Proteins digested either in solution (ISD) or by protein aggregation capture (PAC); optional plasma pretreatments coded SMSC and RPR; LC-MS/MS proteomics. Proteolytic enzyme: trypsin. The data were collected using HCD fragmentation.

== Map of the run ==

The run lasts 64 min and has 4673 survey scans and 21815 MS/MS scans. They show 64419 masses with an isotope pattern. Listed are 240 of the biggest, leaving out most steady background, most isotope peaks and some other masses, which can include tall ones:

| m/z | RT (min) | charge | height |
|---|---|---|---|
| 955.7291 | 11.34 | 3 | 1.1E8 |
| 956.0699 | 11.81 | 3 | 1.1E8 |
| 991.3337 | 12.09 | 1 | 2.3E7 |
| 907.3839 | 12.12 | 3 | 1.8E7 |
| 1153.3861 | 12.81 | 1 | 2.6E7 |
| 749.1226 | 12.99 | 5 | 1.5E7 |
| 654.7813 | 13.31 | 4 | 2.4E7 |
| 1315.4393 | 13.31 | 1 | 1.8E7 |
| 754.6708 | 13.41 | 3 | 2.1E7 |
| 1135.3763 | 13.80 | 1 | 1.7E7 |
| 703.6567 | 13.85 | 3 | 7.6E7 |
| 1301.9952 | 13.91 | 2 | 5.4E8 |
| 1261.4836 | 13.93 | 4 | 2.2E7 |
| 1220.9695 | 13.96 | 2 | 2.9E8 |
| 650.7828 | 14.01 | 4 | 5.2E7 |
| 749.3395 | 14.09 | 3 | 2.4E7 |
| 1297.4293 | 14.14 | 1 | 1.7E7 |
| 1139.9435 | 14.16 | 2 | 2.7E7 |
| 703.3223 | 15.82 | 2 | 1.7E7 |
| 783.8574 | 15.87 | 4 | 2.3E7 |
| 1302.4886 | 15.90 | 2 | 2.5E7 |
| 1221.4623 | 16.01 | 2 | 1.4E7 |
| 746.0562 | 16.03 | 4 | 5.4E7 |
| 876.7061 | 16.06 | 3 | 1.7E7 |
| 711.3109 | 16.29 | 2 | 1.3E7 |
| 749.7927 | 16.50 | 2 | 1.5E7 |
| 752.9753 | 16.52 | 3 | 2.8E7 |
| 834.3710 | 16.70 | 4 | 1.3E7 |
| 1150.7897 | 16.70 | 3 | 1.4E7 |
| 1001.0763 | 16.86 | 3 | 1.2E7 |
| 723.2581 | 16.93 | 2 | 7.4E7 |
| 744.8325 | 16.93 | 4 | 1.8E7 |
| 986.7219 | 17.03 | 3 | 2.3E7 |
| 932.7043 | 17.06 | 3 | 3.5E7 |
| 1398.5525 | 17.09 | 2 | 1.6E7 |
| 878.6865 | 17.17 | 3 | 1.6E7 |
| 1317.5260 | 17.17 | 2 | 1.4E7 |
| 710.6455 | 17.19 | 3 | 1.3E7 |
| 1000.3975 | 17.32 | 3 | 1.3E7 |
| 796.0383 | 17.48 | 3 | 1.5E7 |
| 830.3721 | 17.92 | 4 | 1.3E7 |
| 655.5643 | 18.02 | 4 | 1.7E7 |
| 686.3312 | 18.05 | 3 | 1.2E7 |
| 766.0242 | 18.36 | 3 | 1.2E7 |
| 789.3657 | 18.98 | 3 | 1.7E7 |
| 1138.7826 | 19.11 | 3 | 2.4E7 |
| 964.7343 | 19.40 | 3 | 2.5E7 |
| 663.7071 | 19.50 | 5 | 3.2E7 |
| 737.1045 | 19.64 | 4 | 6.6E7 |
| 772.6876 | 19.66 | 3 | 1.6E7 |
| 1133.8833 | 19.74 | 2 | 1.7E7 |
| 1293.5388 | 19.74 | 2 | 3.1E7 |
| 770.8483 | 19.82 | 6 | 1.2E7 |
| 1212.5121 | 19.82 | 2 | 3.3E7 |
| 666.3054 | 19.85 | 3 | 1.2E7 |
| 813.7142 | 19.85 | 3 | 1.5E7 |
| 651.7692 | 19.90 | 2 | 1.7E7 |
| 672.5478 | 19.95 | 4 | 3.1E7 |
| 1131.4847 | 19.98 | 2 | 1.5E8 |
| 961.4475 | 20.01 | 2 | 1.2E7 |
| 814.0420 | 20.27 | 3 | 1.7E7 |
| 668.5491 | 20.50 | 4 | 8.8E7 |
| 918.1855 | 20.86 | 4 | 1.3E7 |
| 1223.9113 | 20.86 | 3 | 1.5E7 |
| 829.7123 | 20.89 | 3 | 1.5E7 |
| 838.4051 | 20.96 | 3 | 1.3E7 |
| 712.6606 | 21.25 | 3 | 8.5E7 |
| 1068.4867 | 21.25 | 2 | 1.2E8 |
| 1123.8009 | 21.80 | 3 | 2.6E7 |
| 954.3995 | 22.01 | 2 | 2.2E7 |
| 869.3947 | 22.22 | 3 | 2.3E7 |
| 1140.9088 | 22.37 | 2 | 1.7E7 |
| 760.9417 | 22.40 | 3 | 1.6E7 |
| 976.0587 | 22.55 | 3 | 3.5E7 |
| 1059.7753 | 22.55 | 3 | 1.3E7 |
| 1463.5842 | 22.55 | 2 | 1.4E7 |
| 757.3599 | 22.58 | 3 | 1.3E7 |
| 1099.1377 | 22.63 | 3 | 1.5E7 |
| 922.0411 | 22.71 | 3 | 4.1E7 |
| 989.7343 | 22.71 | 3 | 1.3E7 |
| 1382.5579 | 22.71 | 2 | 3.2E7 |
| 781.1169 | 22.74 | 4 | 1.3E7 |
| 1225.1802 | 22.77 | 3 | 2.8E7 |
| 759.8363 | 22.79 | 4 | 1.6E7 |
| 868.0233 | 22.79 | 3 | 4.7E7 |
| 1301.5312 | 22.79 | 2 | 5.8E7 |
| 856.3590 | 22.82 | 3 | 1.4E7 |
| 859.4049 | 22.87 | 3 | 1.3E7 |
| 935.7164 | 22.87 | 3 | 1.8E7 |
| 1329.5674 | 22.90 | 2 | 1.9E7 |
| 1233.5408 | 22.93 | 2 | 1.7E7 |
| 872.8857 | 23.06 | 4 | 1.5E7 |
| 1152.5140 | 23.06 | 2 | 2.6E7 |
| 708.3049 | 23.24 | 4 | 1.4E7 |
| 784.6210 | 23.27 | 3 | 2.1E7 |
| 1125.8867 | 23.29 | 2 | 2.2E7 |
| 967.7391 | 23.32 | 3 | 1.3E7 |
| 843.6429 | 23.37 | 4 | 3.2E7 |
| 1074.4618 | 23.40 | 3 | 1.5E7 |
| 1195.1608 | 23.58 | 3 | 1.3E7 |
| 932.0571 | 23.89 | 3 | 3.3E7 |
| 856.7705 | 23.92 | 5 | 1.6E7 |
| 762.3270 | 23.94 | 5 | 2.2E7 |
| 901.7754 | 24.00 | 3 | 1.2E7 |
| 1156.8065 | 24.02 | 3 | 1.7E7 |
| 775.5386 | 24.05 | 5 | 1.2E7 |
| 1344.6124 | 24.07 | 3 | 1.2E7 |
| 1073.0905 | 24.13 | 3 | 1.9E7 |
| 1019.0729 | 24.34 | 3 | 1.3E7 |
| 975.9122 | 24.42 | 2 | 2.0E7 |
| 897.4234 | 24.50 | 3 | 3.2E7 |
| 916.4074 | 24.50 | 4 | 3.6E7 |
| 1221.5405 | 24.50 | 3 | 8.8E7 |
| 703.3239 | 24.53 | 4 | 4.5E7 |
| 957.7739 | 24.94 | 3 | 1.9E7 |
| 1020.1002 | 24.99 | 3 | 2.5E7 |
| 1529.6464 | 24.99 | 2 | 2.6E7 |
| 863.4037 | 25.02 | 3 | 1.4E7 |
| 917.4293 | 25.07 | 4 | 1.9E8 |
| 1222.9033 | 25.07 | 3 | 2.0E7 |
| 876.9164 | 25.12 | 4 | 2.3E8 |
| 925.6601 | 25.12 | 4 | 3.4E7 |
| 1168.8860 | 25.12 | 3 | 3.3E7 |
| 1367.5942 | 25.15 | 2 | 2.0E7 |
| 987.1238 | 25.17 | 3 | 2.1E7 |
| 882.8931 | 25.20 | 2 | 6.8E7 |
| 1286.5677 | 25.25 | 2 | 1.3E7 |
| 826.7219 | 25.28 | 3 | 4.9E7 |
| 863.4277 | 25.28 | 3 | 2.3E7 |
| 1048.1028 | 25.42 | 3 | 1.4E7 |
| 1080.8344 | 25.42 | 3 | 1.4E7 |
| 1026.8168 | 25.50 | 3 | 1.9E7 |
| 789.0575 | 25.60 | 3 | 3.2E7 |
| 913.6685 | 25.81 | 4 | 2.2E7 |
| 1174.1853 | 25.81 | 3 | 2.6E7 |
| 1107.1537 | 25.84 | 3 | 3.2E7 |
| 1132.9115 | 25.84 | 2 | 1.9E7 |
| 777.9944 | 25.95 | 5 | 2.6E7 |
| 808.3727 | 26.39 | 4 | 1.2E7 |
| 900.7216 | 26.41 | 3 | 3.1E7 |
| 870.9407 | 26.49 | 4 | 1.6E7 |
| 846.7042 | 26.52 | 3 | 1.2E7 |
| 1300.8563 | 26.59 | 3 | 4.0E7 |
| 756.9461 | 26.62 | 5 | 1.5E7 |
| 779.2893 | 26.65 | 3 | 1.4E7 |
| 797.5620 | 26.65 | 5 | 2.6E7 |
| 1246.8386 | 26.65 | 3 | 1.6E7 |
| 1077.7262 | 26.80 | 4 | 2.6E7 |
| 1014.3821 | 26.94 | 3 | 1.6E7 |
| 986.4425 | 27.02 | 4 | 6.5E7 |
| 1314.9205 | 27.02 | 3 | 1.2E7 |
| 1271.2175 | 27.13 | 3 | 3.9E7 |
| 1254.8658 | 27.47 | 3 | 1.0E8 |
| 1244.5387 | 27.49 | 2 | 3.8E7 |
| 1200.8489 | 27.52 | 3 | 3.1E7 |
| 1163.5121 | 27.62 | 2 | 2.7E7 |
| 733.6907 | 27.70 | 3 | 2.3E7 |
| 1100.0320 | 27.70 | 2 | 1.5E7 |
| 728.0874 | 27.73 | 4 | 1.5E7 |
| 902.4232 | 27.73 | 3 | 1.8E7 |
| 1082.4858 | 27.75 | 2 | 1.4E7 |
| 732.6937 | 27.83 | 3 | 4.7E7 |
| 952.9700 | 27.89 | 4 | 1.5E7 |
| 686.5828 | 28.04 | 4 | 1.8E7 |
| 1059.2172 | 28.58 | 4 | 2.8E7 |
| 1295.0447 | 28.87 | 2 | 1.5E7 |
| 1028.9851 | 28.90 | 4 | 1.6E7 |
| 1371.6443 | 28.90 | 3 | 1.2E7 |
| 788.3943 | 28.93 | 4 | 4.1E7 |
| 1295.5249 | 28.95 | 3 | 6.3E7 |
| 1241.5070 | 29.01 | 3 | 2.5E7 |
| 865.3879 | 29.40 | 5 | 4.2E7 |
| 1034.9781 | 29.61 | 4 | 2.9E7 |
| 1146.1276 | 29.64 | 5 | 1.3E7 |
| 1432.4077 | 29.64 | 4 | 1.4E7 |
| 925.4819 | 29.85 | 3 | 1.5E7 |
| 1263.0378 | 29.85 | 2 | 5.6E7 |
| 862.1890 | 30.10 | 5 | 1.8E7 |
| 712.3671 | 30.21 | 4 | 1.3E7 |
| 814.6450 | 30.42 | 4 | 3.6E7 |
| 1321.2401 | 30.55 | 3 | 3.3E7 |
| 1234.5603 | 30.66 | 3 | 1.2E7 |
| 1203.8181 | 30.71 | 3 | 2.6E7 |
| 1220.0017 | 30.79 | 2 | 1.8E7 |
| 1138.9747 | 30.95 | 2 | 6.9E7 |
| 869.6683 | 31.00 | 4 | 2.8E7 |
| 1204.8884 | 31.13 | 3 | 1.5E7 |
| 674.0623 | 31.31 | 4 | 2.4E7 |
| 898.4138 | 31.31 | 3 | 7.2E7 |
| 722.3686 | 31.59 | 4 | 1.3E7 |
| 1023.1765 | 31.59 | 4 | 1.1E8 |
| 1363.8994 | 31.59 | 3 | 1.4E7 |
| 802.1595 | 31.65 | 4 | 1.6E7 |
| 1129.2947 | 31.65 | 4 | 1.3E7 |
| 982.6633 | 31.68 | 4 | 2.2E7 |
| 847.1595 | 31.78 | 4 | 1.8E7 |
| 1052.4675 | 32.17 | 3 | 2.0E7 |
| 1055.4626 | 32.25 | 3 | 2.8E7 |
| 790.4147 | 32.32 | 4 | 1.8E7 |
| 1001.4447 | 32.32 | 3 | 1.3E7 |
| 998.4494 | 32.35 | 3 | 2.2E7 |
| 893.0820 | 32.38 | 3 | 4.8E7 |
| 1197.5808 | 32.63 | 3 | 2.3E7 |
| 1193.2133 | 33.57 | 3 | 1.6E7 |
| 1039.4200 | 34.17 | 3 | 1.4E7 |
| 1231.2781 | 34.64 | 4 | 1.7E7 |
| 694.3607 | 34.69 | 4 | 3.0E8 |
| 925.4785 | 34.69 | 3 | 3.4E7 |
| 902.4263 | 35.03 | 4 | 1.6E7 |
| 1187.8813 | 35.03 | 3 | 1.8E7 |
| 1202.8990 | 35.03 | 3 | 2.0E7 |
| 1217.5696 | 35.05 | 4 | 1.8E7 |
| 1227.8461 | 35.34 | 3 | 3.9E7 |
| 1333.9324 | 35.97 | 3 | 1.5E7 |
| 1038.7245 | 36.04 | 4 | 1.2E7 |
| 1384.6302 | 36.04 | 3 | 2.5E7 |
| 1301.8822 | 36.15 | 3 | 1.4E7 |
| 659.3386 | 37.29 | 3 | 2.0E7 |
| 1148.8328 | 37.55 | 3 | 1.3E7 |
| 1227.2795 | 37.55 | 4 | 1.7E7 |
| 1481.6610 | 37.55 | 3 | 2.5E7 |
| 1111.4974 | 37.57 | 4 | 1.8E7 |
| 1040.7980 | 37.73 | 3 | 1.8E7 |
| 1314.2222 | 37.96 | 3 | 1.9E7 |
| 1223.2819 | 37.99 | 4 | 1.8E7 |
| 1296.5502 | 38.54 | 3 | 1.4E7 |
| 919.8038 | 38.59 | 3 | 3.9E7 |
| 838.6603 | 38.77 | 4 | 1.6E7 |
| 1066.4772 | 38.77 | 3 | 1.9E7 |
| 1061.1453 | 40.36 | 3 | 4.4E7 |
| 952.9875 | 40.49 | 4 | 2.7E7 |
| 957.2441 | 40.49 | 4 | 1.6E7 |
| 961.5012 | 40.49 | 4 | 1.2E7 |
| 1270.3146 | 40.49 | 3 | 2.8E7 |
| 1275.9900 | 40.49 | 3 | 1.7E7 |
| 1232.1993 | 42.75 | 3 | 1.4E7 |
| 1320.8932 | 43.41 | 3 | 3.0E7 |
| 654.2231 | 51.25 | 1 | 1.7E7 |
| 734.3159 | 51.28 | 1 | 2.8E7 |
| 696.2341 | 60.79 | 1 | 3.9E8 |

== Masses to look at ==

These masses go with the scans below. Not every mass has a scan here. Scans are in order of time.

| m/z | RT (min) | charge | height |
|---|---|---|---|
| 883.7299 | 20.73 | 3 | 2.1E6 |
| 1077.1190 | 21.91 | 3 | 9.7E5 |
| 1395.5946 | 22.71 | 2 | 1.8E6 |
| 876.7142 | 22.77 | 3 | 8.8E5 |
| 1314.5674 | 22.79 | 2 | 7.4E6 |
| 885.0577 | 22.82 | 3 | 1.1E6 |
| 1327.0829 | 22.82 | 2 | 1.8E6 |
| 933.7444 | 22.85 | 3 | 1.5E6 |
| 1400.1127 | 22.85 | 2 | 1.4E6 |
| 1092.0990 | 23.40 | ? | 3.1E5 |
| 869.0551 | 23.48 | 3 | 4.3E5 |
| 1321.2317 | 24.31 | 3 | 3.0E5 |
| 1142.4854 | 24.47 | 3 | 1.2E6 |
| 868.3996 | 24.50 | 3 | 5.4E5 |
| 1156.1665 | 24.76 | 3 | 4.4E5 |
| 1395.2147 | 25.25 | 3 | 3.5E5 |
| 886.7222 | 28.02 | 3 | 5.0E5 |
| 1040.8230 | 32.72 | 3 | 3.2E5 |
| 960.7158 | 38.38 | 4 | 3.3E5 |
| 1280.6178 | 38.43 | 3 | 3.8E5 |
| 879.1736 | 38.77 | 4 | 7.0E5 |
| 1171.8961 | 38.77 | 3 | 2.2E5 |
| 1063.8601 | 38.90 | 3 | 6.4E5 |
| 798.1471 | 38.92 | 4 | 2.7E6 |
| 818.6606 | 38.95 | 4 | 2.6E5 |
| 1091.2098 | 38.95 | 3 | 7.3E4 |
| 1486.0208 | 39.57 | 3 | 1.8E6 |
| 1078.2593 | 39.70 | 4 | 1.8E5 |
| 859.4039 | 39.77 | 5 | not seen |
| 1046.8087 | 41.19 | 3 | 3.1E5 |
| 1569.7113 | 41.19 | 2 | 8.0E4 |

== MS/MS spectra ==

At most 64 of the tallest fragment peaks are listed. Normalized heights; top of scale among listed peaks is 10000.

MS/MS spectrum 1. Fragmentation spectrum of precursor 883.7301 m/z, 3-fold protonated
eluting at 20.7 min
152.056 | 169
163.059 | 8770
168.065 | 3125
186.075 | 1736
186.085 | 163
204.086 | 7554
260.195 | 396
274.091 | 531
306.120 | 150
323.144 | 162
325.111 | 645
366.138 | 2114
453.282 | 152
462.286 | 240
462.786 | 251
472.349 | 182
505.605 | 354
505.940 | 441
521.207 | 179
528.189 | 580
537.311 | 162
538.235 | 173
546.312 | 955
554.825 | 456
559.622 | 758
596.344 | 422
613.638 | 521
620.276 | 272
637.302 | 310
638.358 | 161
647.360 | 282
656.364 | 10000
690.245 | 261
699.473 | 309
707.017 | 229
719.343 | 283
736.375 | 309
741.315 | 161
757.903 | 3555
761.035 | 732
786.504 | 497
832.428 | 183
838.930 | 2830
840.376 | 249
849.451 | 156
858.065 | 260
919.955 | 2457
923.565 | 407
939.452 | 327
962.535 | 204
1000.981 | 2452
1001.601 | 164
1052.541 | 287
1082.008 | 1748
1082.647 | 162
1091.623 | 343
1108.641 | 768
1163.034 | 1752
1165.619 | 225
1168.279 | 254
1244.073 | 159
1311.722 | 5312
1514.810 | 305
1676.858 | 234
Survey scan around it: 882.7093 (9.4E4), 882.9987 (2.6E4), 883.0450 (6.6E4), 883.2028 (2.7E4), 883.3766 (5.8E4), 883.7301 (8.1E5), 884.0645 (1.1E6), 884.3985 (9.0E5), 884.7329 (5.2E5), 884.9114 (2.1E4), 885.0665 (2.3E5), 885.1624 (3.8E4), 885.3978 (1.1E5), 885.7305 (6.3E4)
Plausible peptides:
1) AN(+1540.53)HSGAVVLLK (highly likely)
Identified fragments:
260.195	y2
472.349	y4
699.473	y7
786.504	y8
923.565	y9
462.286	y9^2
186.085	b2
323.144	b3
538.235	b6
637.302	b7
736.375	b8
849.451	b9
962.535	b10
453.282	y9-H2O^2
306.120	b3-NH3
521.207	b6-NH3
620.276	b7-NH3
719.343	b8-NH3
832.428	b9-NH3
168.065	oxonium HexNAc-2H2O
186.075	oxonium HexNAc-H2O
204.086	oxonium HexNAc
366.138	oxonium HexHexNAc
505.605	Y2^3
528.189	oxonium Hex2HexNAc
554.825	Y0^2
559.622	Y3^3
613.638	Y4^3
656.364	Y1^2
757.903	Y2^2
838.930	Y3^2
919.955	Y4^2
1000.981	Y5^2
1108.641	Y0
1311.722	Y1
1514.810	Y2
1676.858	Y3
462.786	y9^2 M+1
505.940	Y2^3 M+1

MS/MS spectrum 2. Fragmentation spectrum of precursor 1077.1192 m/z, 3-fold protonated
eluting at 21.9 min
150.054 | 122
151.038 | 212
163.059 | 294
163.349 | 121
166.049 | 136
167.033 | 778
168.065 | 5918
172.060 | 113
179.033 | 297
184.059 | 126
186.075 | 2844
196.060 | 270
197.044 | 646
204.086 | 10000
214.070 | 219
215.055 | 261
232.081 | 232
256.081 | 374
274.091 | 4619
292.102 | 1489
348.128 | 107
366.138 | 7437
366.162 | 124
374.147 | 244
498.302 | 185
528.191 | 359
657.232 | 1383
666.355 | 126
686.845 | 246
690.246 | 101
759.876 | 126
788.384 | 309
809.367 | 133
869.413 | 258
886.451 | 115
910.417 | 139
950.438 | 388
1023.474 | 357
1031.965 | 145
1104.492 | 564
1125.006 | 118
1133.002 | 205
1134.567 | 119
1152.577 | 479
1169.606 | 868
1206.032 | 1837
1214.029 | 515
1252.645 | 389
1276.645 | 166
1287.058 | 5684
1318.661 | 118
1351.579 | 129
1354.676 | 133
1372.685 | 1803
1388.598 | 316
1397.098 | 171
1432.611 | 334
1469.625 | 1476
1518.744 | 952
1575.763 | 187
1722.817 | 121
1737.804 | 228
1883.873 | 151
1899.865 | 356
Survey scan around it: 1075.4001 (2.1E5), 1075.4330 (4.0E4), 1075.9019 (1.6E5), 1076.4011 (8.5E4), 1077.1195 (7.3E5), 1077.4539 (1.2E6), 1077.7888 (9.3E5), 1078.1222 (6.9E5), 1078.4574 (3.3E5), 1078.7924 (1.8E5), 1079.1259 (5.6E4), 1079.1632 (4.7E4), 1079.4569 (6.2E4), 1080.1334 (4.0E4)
Plausible peptides:
1) NMQIAN(+2059.73)HTLK (highly likely)
Identified fragments:
498.302	y4
374.147	b3
809.367	b7
910.417	b8
666.355	y6-NH3
168.065	oxonium HexNAc-2H2O
186.075	oxonium HexNAc-H2O
204.086	oxonium HexNAc
274.091	oxonium NeuAc-H2O
292.102	oxonium NeuAc
366.138	oxonium HexHexNAc
528.191	oxonium Hex2HexNAc
657.232	oxonium HexHexNAcNeuAc
686.845	Y1^2
759.876	Y1+Fuc^2
788.384	Y2^2
869.413	Y3^2
950.438	Y4^2
1169.606	Y0
1372.685	Y1
1518.744	Y1+Fuc
1575.763	Y2
1737.804	Y3
1899.865	Y4

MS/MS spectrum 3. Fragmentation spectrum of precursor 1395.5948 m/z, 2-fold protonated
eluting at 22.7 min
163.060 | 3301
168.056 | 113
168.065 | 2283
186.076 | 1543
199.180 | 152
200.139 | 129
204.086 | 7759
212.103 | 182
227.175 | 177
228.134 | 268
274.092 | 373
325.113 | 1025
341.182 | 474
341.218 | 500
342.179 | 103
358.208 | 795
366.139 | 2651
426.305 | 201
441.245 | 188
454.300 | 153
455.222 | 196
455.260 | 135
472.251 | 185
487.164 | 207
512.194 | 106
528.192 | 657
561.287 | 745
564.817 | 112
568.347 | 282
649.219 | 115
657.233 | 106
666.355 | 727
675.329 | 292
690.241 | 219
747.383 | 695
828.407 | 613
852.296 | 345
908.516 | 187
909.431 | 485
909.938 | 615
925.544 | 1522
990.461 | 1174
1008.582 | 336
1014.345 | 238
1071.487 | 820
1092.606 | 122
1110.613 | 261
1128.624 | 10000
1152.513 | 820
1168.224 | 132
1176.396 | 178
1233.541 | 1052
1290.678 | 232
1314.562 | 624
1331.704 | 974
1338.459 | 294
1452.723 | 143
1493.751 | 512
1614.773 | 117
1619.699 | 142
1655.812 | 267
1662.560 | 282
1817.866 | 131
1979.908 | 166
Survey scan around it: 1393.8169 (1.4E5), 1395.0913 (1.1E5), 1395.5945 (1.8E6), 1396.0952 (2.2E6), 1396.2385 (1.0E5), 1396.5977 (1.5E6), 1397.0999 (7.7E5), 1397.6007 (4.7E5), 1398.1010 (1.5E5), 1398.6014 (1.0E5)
Plausible peptides:
1) LLNINPNK plus an N-glycan near 1865 Da; its composition is open (highly likely)
Identified fragments:
358.208	y3
472.251	y4
227.175	b2
341.218	b3
454.300	b4
568.347	b5
341.182	y3-NH3
455.222	y4-NH3
199.180	a2
426.305	a4
168.065	oxonium HexNAc-2H2O
186.076	oxonium HexNAc-H2O
204.086	oxonium HexNAc
366.139	oxonium HexHexNAc
528.192	oxonium Hex2HexNAc
564.817	Y1^2
666.355	Y2^2
747.383	Y3^2
828.407	Y4^2
909.431	Y5^2
925.544	Y0
1128.624	Y1
1331.704	Y2
1493.751	Y3
1655.812	Y4
1817.866	Y5
200.139	internal-LN-CO
212.103	internal-NP
228.134	internal-LN
342.179	internal-NIN
455.260	internal-LNIN
909.938	Y5^2 M+1

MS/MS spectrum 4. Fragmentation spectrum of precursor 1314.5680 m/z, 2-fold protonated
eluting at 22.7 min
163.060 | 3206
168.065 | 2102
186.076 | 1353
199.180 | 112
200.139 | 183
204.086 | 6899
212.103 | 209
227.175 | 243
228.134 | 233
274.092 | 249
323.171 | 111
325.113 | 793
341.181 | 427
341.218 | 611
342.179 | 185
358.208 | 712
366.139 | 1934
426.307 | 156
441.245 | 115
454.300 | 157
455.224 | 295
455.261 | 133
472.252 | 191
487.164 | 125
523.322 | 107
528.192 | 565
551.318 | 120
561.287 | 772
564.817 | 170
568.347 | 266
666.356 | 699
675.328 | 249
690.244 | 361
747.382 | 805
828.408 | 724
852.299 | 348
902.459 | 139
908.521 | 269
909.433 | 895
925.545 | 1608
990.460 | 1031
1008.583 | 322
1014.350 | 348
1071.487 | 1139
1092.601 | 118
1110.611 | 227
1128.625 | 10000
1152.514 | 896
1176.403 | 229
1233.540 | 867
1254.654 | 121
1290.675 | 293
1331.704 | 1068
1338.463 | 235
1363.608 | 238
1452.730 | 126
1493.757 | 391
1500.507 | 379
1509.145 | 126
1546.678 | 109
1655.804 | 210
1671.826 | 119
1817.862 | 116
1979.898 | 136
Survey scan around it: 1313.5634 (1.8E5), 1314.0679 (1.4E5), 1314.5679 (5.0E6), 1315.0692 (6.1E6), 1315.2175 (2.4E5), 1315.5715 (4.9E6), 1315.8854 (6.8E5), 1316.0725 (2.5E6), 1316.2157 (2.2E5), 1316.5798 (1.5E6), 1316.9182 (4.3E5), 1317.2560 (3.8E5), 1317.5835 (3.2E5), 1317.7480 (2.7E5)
Plausible peptides:
1) LLNINPN(+1702.58)K (highly likely)
Identified fragments:
358.208	y3
472.252	y4
227.175	b2
341.218	b3
454.300	b4
568.347	b5
341.181	y3-NH3
455.224	y4-NH3
551.318	b5-NH3
199.180	a2
426.307	a4
168.065	oxonium HexNAc-2H2O
186.076	oxonium HexNAc-H2O
204.086	oxonium HexNAc
366.139	oxonium HexHexNAc
528.192	oxonium Hex2HexNAc
564.817	Y1^2
666.356	Y2^2
747.382	Y3^2
828.408	Y4^2
909.433	Y5^2
925.545	Y0
1128.625	Y1
1331.704	Y2
1493.757	Y3
1655.804	Y4
1817.862	Y5
200.139	internal-LN-CO
212.103	internal-NP
228.134	internal-LN
342.179	internal-NIN
455.261	internal-LNIN

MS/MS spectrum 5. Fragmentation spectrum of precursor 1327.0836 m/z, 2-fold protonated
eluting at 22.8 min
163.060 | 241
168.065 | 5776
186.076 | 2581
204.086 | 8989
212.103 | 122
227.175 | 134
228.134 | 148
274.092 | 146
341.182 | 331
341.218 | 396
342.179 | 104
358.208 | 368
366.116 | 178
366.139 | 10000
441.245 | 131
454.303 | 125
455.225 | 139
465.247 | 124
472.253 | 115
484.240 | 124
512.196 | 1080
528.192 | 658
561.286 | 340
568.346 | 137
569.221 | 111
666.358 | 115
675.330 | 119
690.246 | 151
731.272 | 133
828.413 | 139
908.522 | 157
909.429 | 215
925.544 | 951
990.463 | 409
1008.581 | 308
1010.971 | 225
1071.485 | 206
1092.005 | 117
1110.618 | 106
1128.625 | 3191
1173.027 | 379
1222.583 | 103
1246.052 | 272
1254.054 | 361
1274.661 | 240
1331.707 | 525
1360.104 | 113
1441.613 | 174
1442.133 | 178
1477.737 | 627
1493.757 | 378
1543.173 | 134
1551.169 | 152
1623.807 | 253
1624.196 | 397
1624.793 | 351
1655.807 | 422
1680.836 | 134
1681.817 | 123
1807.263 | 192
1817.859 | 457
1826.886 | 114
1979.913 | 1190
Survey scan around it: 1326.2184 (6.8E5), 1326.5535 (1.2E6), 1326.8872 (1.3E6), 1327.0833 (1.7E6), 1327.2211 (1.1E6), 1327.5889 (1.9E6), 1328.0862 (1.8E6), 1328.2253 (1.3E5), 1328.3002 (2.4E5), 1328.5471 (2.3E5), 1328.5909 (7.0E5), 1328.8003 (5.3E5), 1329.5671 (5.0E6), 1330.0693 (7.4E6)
Plausible peptides:
1) LLNINPN(+1727.61)K (highly likely)
Identified fragments:
358.208	y3
472.253	y4
227.175	b2
341.218	b3
454.303	b4
568.346	b5
341.182	y3-NH3
455.225	y4-NH3
168.065	oxonium HexNAc-2H2O
186.076	oxonium HexNAc-H2O
204.086	oxonium HexNAc
366.139	oxonium HexHexNAc
512.196	oxonium HexHexNAcFuc
528.192	oxonium Hex2HexNAc
666.358	Y2^2
828.413	Y4^2
909.429	Y5^2
925.544	Y0
1128.625	Y1
1331.707	Y2
1493.757	Y3
1655.807	Y4
1817.859	Y5
212.103	internal-NP
228.134	internal-LN
342.179	internal-NIN

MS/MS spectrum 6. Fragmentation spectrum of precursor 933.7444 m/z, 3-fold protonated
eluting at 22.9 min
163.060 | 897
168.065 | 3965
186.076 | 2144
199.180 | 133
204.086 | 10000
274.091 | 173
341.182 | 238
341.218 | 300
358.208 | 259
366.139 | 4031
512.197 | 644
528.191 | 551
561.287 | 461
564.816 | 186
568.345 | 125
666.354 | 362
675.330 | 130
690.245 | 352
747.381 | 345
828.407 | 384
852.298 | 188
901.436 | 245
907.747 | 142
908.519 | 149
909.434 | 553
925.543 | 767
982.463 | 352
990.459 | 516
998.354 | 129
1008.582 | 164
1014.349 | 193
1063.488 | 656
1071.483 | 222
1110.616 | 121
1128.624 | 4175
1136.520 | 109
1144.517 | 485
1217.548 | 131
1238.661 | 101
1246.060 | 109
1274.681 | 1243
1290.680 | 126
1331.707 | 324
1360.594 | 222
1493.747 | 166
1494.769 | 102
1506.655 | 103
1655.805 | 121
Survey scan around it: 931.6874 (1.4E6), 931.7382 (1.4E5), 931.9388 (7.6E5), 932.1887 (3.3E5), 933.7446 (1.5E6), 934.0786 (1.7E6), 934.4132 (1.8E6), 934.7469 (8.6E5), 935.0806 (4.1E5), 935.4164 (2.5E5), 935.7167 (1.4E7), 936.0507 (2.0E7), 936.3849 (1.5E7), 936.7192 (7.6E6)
Plausible peptides:
1) LLNINPNK, glycosylated (about 1874 Da of glycan, composition uncertain) (highly likely)
Identified fragments:
358.208	y3
341.218	b3
568.345	b5
341.182	y3-NH3
199.180	a2
168.065	oxonium HexNAc-2H2O
186.076	oxonium HexNAc-H2O
204.086	oxonium HexNAc
366.139	oxonium HexHexNAc
512.197	oxonium HexHexNAcFuc
528.191	oxonium Hex2HexNAc
564.816	Y1^2
666.354	Y2^2
747.381	Y3^2
828.407	Y4^2
909.434	Y5^2
925.543	Y0
1128.624	Y1
1274.681	Y1+Fuc
1331.707	Y2
1493.747	Y3
1655.805	Y4

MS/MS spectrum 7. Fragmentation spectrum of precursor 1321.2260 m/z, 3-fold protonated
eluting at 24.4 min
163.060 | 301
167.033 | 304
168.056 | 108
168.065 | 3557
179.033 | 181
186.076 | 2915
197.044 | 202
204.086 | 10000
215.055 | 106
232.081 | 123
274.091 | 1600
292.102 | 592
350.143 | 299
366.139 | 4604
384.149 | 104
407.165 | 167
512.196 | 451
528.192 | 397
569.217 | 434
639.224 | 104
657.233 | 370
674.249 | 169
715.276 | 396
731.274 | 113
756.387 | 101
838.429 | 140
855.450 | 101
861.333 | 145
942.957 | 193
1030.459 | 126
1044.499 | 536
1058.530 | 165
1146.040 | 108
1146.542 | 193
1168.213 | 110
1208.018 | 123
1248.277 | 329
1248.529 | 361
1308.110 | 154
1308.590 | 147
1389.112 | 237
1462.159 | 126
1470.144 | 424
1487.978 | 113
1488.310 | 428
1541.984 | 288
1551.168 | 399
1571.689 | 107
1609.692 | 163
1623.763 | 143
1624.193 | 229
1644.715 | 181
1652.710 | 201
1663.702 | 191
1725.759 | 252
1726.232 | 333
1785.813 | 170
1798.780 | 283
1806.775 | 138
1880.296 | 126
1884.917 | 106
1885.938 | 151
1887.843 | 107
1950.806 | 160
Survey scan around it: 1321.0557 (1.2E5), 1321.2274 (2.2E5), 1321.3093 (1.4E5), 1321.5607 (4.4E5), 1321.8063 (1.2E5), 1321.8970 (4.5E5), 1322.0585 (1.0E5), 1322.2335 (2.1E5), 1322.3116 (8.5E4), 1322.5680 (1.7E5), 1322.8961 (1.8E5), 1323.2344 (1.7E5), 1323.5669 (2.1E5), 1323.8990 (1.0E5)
Plausible peptides: no confident match

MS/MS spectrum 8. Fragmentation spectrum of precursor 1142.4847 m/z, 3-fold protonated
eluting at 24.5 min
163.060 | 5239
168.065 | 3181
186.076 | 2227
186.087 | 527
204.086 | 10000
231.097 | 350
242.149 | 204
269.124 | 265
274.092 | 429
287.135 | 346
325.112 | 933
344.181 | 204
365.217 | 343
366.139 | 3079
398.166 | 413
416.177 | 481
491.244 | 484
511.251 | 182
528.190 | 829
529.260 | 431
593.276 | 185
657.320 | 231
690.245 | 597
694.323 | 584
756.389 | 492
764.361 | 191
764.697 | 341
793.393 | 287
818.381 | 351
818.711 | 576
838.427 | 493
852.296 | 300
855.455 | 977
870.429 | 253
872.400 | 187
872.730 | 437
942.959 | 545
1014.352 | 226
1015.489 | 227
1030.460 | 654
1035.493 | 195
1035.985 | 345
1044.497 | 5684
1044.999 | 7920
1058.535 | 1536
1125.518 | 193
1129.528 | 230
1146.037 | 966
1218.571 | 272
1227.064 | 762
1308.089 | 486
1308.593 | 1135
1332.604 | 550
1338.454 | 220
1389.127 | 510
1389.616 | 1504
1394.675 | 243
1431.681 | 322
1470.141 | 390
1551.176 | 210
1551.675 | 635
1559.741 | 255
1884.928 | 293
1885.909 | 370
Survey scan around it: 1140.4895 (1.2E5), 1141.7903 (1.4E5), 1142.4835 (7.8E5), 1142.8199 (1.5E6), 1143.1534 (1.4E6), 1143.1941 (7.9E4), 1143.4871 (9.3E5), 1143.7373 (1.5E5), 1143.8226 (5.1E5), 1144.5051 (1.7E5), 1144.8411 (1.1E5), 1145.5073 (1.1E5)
Plausible peptides:
1) GQTEIQVNC(+57.02)PPAVTENK, glycosylated (about 1541 Da of glycan, composition uncertain) (highly likely)
Identified fragments:
491.244	y4
855.455	y8
1015.489	y9
1129.528	y10
186.087	b2
287.135	b3
416.177	b4
529.260	b5
657.320	b6
756.389	b7
870.429	b8
1030.460	b9
1394.675	b13
838.427	y8-NH3
269.124	b3-H2O
398.166	b4-H2O
511.251	b5-H2O
168.065	oxonium HexNAc-2H2O
186.076	oxonium HexNAc-H2O
204.086	oxonium HexNAc
366.139	oxonium HexHexNAc
528.190	oxonium Hex2HexNAc
764.361	Y2^3
818.381	Y3^3
872.400	Y4^3
942.959	Y0^2
1044.497	Y1^2
1146.037	Y2^2
1227.064	Y3^2
1308.089	Y4^2
1389.127	Y5^2
231.097	internal-TE
242.149	internal-IQ
344.181	internal-TEI
365.217	internal-PPAV
764.697	Y2^3 M+1
818.711	Y3^3 M+1
872.730	Y4^3 M+1
1044.999	Y1^2 M+1
1308.593	Y4^2 M+1

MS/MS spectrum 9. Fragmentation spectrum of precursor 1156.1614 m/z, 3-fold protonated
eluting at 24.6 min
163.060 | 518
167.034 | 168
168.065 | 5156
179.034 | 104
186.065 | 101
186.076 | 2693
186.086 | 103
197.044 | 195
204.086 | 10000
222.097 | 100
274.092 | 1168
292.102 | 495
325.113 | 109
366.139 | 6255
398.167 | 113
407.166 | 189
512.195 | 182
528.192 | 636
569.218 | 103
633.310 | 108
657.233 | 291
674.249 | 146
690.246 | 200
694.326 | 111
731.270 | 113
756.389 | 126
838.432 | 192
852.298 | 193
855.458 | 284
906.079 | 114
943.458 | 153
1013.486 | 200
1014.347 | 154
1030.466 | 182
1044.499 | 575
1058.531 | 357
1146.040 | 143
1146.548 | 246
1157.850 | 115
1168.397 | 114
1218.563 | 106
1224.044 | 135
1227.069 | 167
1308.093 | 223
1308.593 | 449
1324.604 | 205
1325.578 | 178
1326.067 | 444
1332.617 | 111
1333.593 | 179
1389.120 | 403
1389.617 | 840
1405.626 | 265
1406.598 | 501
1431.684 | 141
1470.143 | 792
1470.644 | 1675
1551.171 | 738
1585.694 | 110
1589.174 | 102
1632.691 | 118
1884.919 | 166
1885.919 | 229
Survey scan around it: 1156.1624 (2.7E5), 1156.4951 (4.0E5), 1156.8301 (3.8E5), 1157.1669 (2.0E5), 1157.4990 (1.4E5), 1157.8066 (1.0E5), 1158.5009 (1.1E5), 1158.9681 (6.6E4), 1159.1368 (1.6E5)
Plausible peptides: no peptide assigned

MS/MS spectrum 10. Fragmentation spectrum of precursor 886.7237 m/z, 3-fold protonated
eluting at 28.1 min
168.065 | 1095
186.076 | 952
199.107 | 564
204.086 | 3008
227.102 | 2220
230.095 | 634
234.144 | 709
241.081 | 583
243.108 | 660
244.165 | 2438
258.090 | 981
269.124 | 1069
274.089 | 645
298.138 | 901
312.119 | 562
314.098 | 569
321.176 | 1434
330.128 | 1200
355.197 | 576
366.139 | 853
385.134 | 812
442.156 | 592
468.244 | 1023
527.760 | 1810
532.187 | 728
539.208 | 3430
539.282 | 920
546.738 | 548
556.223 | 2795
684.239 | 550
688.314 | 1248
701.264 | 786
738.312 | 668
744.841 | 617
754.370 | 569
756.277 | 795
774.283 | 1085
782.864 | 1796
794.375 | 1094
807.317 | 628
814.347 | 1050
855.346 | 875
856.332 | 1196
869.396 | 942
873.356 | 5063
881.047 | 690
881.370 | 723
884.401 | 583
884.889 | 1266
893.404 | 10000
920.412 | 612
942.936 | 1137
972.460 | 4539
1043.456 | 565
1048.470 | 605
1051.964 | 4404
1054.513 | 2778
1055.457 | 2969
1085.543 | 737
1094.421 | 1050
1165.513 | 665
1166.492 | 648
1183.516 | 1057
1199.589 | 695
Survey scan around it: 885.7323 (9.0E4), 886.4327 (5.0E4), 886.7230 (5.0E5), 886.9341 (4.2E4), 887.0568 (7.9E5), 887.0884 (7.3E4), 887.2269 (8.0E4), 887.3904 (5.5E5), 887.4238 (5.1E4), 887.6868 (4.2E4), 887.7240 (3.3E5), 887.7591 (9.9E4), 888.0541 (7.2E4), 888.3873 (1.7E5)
Plausible peptides:
1) EEAPEPPDGGDPGNLQGEDSQAFSSK (highly likely)
Identified fragments:
234.144	y2
321.176	y3
468.244	y4
539.282	y5
754.370	y7
869.396	y8
1055.457	y10
1183.516	y11
782.864	y15^2
1051.964	y21^2
330.128	b3
556.223	b5
1094.421	b11
1165.513	y11-H2O
1166.492	y11-NH3
1043.456	y21-NH3^2
241.081	b2-H2O
312.119	b3-H2O
881.047	prec-NH3^3
269.124	internal-PGN
298.138	internal-EAP
442.156	internal-PDGGD
539.208	internal-PPDGGD

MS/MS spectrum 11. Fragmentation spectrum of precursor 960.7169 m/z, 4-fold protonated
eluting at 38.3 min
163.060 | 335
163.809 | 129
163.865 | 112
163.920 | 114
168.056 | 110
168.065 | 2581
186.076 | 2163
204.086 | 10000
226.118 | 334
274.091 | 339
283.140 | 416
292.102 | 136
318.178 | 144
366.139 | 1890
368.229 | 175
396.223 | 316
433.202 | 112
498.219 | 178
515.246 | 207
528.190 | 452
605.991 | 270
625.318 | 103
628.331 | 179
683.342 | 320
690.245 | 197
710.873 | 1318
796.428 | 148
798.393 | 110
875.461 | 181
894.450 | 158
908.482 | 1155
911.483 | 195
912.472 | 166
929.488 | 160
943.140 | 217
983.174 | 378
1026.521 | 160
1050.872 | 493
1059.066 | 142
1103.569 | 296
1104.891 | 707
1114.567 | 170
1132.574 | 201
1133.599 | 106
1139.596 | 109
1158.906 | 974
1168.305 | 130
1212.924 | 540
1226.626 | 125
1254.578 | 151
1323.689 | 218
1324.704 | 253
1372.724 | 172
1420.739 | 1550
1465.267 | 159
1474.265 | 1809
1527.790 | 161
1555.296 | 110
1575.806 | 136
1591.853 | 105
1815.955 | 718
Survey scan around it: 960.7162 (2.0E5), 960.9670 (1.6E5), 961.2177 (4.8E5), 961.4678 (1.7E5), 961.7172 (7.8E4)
Plausible peptides:
1) IADTNITSIPQGLPPSLTELHLDGNK carrying about 1095 Da of N-glycan of unsettled composition (highly likely)
Identified fragments:
318.178	y3
433.202	y4
683.342	y6
796.428	y7
1026.521	y9
1139.596	y10
1226.626	y11
1323.689	y12
1420.739	y13
710.873	y13^2
1815.955	y17
908.482	y17^2
605.991	y17^3
1059.066	y20^2
515.246	b5
628.331	b6
929.488	b9
1324.704	b13
498.219	b5-NH3
798.393	b8-H2O
911.483	b9-H2O
912.472	b9-NH3
168.065	oxonium HexNAc-2H2O
186.076	oxonium HexNAc-H2O
204.086	oxonium HexNAc
366.139	oxonium HexHexNAc
528.190	oxonium Hex2HexNAc
983.174	Y1^3
1050.872	Y2^3
1104.891	Y3^3
1158.906	Y4^3
1212.924	Y5^3
1372.724	Y0^2
1474.265	Y1^2
1575.806	Y2^2
226.118	internal-PQ
283.140	internal-PQG
396.223	internal-IPQG
625.318	internal-PPSLTE

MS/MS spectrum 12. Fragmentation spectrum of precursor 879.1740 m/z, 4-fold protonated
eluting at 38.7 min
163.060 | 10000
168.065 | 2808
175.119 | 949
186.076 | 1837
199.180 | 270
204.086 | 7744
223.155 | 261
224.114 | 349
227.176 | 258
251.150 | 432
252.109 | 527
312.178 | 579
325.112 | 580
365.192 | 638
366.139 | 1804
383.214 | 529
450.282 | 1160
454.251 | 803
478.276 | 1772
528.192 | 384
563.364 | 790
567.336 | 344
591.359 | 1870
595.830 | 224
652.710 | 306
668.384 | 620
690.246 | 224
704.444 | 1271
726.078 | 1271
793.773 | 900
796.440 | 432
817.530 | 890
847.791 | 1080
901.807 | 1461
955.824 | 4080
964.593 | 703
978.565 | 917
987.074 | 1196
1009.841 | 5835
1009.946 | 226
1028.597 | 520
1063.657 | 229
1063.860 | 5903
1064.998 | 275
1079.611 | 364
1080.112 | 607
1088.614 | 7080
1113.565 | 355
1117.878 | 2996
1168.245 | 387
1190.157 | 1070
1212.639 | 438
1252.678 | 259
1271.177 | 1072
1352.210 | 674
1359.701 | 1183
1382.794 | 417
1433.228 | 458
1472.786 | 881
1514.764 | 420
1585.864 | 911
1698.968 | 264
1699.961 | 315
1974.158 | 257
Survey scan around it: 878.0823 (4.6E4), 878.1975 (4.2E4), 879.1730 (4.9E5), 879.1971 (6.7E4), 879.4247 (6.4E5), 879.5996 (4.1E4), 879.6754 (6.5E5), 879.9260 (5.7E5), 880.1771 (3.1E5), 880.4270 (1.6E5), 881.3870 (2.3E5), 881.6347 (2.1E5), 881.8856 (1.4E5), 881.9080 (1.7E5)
Plausible peptides:
1) ILNHLLLFVN(+1540.53)QTLAAHR (highly likely)
Identified fragments:
175.119	y1
312.178	y2
383.214	y3
454.251	y4
567.336	y5
668.384	y6
796.440	y7
1382.794	y12
227.176	b2
478.276	b4
591.359	b5
704.444	b6
817.530	b7
964.593	b8
1063.657	b9
1252.678	y11-NH3
199.180	a2
450.282	a4
563.364	a5
168.065	oxonium HexNAc-2H2O
186.076	oxonium HexNAc-H2O
204.086	oxonium HexNAc
366.139	oxonium HexHexNAc
528.192	oxonium Hex2HexNAc
726.078	Y1^3
793.773	Y2^3
847.791	Y3^3
901.807	Y4^3
955.824	Y5^3
987.074	Y0^2
1088.614	Y1^2
1190.157	Y2^2
1271.177	Y3^2
1352.210	Y4^2
1433.228	Y5^2
223.155	internal-HL-CO
224.114	internal-NH-CO
251.150	internal-HL
252.109	internal-NH
365.192	internal-LNH

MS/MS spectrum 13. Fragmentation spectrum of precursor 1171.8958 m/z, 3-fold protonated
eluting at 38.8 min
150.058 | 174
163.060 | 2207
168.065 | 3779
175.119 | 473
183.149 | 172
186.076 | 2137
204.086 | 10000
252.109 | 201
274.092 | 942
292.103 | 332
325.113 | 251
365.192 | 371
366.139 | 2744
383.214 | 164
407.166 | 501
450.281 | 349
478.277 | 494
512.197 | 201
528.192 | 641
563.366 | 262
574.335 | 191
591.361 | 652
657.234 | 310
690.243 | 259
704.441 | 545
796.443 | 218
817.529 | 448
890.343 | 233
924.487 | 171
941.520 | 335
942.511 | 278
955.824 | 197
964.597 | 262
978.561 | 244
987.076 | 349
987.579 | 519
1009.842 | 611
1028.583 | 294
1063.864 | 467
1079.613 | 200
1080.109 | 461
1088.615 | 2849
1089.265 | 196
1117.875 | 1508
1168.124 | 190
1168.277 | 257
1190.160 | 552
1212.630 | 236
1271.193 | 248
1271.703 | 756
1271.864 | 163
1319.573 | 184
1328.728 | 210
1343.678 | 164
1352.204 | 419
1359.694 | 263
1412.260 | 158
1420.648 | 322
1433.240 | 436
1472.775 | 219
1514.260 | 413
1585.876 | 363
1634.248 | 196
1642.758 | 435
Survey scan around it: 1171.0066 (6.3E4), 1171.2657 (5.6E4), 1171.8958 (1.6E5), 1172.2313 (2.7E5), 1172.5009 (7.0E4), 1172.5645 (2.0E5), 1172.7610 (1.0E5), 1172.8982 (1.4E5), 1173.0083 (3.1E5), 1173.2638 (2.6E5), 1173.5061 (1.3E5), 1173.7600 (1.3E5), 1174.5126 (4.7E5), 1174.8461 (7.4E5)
Plausible peptides:
1) ILNHLLLFVNQTLAAHR plus an N-glycan near 1541 Da; its composition is open (highly likely)
Identified fragments:
175.119	y1
383.214	y3
796.443	y7
478.277	b4
591.361	b5
704.441	b6
817.529	b7
964.597	b8
574.335	b5-NH3
450.281	a4
563.366	a5
168.065	oxonium HexNAc-2H2O
186.076	oxonium HexNAc-H2O
204.086	oxonium HexNAc
366.139	oxonium HexHexNAc
528.192	oxonium Hex2HexNAc
955.824	Y5^3
987.076	Y0^2
1088.615	Y1^2
1190.160	Y2^2
1271.193	Y3^2
1352.204	Y4^2
1433.240	Y5^2
252.109	internal-NH
365.192	internal-LNH
987.579	Y0^2 M+1

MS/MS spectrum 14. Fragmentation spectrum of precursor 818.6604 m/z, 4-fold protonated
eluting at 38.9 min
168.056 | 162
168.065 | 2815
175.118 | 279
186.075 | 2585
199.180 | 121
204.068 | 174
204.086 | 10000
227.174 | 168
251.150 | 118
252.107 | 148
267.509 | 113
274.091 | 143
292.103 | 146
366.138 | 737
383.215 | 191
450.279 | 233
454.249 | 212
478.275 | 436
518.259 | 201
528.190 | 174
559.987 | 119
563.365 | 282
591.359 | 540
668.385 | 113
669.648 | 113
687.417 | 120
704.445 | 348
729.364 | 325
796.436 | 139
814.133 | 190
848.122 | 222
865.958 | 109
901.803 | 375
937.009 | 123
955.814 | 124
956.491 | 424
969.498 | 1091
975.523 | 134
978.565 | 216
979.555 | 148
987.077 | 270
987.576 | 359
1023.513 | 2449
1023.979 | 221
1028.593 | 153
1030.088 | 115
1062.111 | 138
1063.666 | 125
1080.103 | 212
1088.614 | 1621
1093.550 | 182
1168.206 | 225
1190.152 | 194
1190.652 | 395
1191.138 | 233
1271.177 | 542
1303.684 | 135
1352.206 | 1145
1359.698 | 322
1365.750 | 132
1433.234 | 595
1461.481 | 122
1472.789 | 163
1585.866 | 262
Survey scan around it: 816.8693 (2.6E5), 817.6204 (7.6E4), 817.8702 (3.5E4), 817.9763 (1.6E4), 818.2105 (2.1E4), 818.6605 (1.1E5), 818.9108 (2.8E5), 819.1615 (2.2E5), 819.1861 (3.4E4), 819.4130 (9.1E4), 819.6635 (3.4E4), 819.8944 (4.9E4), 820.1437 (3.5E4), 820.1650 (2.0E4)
Plausible peptides:
1) ILNHLLLFVNQTLAAHR, glycosylated (about 1298 Da of glycan, composition uncertain) (highly likely)
Identified fragments:
175.118	y1
383.215	y3
454.249	y4
668.385	y6
796.436	y7
227.174	b2
478.275	b4
591.359	b5
704.445	b6
1063.666	b9
1365.750	y12-NH3
687.417	b6-NH3
199.180	a2
450.279	a4
563.365	a5
168.065	oxonium HexNAc-2H2O
186.075	oxonium HexNAc-H2O
204.086	oxonium HexNAc
366.138	oxonium HexHexNAc
528.190	oxonium Hex2HexNAc
901.803	Y4^3
955.814	Y5^3
987.077	Y0^2
1088.614	Y1^2
1190.152	Y2^2
1271.177	Y3^2
1352.206	Y4^2
1433.234	Y5^2
251.150	internal-HL
252.107	internal-NH
987.576	Y0^2 M+1
1190.652	Y2^2 M+1

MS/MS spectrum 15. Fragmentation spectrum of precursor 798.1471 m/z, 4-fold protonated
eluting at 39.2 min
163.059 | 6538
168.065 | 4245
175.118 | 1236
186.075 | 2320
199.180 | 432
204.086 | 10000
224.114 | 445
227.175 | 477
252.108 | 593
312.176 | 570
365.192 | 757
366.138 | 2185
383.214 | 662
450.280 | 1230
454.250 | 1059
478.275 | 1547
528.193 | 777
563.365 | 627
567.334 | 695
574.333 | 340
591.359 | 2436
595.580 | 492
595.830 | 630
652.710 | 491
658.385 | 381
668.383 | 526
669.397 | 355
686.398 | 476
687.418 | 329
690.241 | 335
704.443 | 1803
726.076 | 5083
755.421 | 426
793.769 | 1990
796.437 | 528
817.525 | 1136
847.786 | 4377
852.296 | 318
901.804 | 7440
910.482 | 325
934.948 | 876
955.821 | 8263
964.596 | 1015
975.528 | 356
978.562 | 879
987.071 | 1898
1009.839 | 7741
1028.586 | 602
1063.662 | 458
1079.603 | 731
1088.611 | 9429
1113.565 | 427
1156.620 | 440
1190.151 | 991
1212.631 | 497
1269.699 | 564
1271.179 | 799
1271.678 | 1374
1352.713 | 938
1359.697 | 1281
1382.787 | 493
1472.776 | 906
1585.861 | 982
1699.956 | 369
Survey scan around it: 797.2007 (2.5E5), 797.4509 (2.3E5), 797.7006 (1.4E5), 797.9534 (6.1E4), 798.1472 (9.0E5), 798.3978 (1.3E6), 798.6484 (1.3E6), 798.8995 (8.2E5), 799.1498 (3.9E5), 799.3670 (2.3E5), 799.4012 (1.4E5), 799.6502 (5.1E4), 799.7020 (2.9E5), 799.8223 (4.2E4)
Plausible peptides:
1) ILNHLLLFVN(+1216.42)QTLAAHR (highly likely)
Identified fragments:
175.118	y1
312.176	y2
383.214	y3
454.250	y4
567.334	y5
668.383	y6
796.437	y7
910.482	y8
1156.620	y10
1269.699	y11
1382.787	y12
227.175	b2
478.275	b4
591.359	b5
704.443	b6
817.525	b7
964.596	b8
1063.662	b9
574.333	b5-NH3
687.418	b6-NH3
199.180	a2
450.280	a4
563.365	a5
168.065	oxonium HexNAc-2H2O
186.075	oxonium HexNAc-H2O
204.086	oxonium HexNAc
366.138	oxonium HexHexNAc
528.193	oxonium Hex2HexNAc
595.580	Y2^4
658.385	Y0^3
726.076	Y1^3
793.769	Y2^3
847.786	Y3^3
901.804	Y4^3
955.821	Y5^3
987.071	Y0^2
1088.611	Y1^2
1190.151	Y2^2
1271.179	Y3^2
224.114	internal-NH-CO
252.108	internal-NH
365.192	internal-LNH
595.830	Y2^4 M+1
1271.678	Y3^2 M+1

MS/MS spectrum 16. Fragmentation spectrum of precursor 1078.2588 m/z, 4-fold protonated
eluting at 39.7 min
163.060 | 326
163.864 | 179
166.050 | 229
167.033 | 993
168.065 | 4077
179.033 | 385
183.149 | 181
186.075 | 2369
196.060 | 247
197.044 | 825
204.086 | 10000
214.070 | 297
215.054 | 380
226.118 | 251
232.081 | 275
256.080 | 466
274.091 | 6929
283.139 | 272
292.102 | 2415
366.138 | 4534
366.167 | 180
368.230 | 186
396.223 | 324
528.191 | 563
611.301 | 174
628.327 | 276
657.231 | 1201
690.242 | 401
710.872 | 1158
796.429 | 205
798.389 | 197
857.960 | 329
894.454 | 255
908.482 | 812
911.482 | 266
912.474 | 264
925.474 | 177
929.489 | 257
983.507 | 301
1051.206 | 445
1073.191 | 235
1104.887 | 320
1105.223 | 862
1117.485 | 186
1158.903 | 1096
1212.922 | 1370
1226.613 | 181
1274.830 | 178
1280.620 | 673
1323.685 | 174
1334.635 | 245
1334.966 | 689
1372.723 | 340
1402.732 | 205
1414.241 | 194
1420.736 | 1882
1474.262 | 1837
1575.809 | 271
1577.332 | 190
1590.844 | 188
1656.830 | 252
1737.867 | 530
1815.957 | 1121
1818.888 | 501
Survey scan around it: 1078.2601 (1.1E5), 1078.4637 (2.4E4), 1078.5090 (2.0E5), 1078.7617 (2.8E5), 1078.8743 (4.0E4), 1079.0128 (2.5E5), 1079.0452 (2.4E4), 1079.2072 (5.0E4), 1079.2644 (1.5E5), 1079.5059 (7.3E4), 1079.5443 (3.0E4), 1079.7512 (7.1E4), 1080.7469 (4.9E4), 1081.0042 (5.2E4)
Plausible peptides:
1) IADTNITSIPQGLPPSLTELHLDGNK with an N-glycan of about 1566 Da, composition not settled (highly likely)
Identified fragments:
796.429	y7
925.474	y8
1323.685	y12
1420.736	y13
710.872	y13^2
1590.844	y15
1815.957	y17
908.482	y17^2
628.327	b6
929.489	b9
1402.732	y13-H2O
611.301	b6-NH3
798.389	b8-H2O
911.482	b9-H2O
168.065	oxonium HexNAc-2H2O
186.075	oxonium HexNAc-H2O
204.086	oxonium HexNAc
366.138	oxonium HexHexNAc
528.191	oxonium Hex2HexNAc
1104.887	Y3^3
1158.903	Y4^3
1212.922	Y5^3
1372.723	Y0^2
1474.262	Y1^2
1575.809	Y2^2
1656.830	Y3^2
1737.867	Y4^2
1818.888	Y5^2
226.118	internal-PQ
283.139	internal-PQG
396.223	internal-IPQG
1105.223	Y3^3 M+1

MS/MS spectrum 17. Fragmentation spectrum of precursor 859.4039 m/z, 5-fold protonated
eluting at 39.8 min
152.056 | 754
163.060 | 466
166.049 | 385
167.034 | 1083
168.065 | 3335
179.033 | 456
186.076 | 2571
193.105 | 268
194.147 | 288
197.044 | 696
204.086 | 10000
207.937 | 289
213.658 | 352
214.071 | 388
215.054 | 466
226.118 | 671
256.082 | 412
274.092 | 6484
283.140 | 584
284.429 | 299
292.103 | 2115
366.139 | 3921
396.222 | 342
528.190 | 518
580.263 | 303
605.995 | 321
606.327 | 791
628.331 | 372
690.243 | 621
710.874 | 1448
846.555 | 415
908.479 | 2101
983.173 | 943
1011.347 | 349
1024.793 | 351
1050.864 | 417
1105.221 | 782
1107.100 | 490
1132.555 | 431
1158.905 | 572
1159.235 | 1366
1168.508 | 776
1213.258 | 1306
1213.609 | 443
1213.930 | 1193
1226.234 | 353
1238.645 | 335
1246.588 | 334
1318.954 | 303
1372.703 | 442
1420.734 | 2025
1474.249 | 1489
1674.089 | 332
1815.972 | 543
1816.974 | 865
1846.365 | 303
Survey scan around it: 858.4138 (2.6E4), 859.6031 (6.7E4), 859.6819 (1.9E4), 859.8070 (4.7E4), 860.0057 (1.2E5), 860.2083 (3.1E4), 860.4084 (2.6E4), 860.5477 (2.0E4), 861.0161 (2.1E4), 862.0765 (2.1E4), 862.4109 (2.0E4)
Plausible peptides: not identified

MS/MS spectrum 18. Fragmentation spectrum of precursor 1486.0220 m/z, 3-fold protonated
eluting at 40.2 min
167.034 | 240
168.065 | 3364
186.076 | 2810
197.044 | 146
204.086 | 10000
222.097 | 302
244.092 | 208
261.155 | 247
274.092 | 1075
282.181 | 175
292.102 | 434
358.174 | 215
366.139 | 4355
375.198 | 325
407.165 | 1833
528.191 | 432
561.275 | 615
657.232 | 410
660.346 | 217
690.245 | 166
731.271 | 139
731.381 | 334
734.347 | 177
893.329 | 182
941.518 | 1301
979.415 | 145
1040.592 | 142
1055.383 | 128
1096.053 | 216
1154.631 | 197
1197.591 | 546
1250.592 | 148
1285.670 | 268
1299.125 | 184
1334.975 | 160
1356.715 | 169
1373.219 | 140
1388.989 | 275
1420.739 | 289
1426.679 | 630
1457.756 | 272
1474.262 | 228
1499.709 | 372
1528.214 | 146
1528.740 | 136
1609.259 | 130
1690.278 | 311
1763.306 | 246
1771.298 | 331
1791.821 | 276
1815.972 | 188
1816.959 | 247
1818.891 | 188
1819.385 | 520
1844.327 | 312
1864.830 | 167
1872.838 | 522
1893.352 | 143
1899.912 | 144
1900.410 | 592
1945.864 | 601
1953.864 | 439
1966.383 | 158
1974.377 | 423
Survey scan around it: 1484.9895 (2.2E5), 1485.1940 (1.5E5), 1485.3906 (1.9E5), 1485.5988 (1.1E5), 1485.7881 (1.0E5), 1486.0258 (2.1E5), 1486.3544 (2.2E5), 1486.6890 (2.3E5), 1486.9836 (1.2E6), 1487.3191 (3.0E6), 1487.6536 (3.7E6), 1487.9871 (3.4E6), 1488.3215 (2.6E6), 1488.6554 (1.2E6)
Plausible peptides: no reliable match

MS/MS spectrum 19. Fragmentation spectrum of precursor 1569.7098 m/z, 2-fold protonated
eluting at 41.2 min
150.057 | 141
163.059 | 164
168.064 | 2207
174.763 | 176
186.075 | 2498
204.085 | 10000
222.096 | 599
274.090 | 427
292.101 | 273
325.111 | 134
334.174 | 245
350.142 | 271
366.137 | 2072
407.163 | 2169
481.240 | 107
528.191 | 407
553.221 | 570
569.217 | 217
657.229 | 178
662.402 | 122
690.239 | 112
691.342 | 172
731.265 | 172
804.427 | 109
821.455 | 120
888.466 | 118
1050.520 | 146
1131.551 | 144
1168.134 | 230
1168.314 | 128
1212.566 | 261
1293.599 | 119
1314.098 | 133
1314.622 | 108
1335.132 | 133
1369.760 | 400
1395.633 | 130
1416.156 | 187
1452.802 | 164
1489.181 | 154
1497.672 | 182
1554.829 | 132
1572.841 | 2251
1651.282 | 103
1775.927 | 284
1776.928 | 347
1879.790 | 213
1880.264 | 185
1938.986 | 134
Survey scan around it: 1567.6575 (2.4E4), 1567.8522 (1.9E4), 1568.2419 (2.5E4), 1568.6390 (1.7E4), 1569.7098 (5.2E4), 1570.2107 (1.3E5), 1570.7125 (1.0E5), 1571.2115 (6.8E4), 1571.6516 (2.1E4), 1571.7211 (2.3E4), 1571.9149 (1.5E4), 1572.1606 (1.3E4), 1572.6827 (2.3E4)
Plausible peptides:
1) GLYIFNLTSLTK plus an N-glycan near 1769 Da; its composition is open (highly likely)
Identified fragments:
662.402	y6
334.174	b3
821.455	b7
691.342	b6-NH3
804.427	b7-NH3
168.064	oxonium HexNAc-2H2O
186.075	oxonium HexNAc-H2O
204.085	oxonium HexNAc
366.137	oxonium HexHexNAc
528.191	oxonium Hex2HexNAc
888.466	Y2^2
1050.520	Y4^2
1131.551	Y5^2
1369.760	Y0
1572.841	Y1
1775.927	Y2
1776.928	Y2 M+1

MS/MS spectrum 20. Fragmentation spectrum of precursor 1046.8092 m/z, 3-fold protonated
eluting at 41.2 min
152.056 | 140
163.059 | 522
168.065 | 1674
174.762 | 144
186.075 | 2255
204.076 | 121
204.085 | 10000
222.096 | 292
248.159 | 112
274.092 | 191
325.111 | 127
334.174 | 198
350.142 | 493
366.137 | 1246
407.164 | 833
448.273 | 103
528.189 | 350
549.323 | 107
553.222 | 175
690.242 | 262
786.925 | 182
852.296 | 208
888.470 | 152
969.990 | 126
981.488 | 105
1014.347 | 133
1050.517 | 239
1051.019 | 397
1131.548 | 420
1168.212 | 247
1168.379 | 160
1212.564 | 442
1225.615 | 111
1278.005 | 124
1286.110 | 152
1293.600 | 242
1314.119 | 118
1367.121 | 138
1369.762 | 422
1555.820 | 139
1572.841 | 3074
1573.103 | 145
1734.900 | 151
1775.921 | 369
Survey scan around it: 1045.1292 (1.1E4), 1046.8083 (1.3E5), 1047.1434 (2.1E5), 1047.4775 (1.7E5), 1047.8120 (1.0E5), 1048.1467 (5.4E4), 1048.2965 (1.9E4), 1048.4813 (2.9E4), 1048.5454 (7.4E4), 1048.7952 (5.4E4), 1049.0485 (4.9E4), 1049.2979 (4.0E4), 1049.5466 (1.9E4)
Plausible peptides:
1) GLYIFNLTSLTK, glycosylated (about 1769 Da of glycan, composition uncertain) (highly likely)
Identified fragments:
248.159	y2
448.273	y4
549.323	y5
334.174	b3
168.065	oxonium HexNAc-2H2O
186.075	oxonium HexNAc-H2O
204.085	oxonium HexNAc
366.137	oxonium HexHexNAc
528.189	oxonium Hex2HexNAc
786.925	Y1^2
888.470	Y2^2
1050.517	Y4^2
1131.548	Y5^2
1369.762	Y0
1572.841	Y1
1775.921	Y2
1051.019	Y4^2 M+1

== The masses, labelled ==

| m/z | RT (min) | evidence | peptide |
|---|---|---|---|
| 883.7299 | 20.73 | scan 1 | AN(+1540.53)HSGAVVLLK |
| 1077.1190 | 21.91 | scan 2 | NMQIAN(+2059.73)HTLK |
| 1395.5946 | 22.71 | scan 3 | LLNINPNK, glycosylated (about 1865 Da of glycan, composition uncertain) |
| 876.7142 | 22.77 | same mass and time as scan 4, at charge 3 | LLNINPN(+1702.58)K |
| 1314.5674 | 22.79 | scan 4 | LLNINPN(+1702.58)K |
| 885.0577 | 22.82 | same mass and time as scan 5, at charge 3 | LLNINPN(+1727.61)K |
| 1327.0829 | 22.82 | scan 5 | LLNINPN(+1727.61)K |
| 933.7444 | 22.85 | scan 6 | LLNINPNK with an N-glycan of about 1874 Da, composition not settled |
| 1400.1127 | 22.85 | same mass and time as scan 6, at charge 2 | LLNINPNK with an N-glycan of about 1874 Da, composition not settled |
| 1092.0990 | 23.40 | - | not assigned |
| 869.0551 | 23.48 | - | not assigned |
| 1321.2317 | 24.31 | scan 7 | not assigned |
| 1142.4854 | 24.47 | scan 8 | GQTEIQVNC(+57.02)PPAVTENK carrying about 1541 Da of N-glycan of unsettled composition |
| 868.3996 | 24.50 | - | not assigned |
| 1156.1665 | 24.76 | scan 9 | not assigned |
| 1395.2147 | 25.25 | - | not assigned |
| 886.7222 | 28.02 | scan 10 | EEAPEPPDGGDPGNLQGEDSQAFSSK |
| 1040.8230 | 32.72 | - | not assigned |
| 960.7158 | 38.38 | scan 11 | IADTNITSIPQGLPPSLTELHLDGNK with an N-glycan of about 1095 Da, composition not settled |
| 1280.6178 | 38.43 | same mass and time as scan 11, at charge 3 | IADTNITSIPQGLPPSLTELHLDGNK, glycosylated (about 1095 Da of glycan, composition uncertain) |
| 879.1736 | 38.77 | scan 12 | ILNHLLLFVN(+1540.53)QTLAAHR |
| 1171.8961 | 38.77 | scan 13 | ILNHLLLFVNQTLAAHR, glycosylated (about 1541 Da of glycan, composition uncertain) |
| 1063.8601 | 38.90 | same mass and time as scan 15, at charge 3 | ILNHLLLFVN(+1216.42)QTLAAHR |
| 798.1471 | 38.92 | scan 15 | ILNHLLLFVN(+1216.42)QTLAAHR |
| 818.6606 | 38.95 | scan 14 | ILNHLLLFVNQTLAAHR carrying about 1298 Da of N-glycan of unsettled composition |
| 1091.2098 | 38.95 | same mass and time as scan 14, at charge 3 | ILNHLLLFVNQTLAAHR carrying about 1298 Da of N-glycan of unsettled composition |
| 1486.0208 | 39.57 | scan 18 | not assigned |
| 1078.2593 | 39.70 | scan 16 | IADTNITSIPQGLPPSLTELHLDGNK, glycosylated (about 1566 Da of glycan, composition uncertain) |
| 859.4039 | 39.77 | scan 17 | not assigned |
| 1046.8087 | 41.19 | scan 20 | GLYIFNLTSLTK carrying about 1769 Da of N-glycan of unsettled composition |
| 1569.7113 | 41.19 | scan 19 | GLYIFNLTSLTK with an N-glycan of about 1769 Da, composition not settled |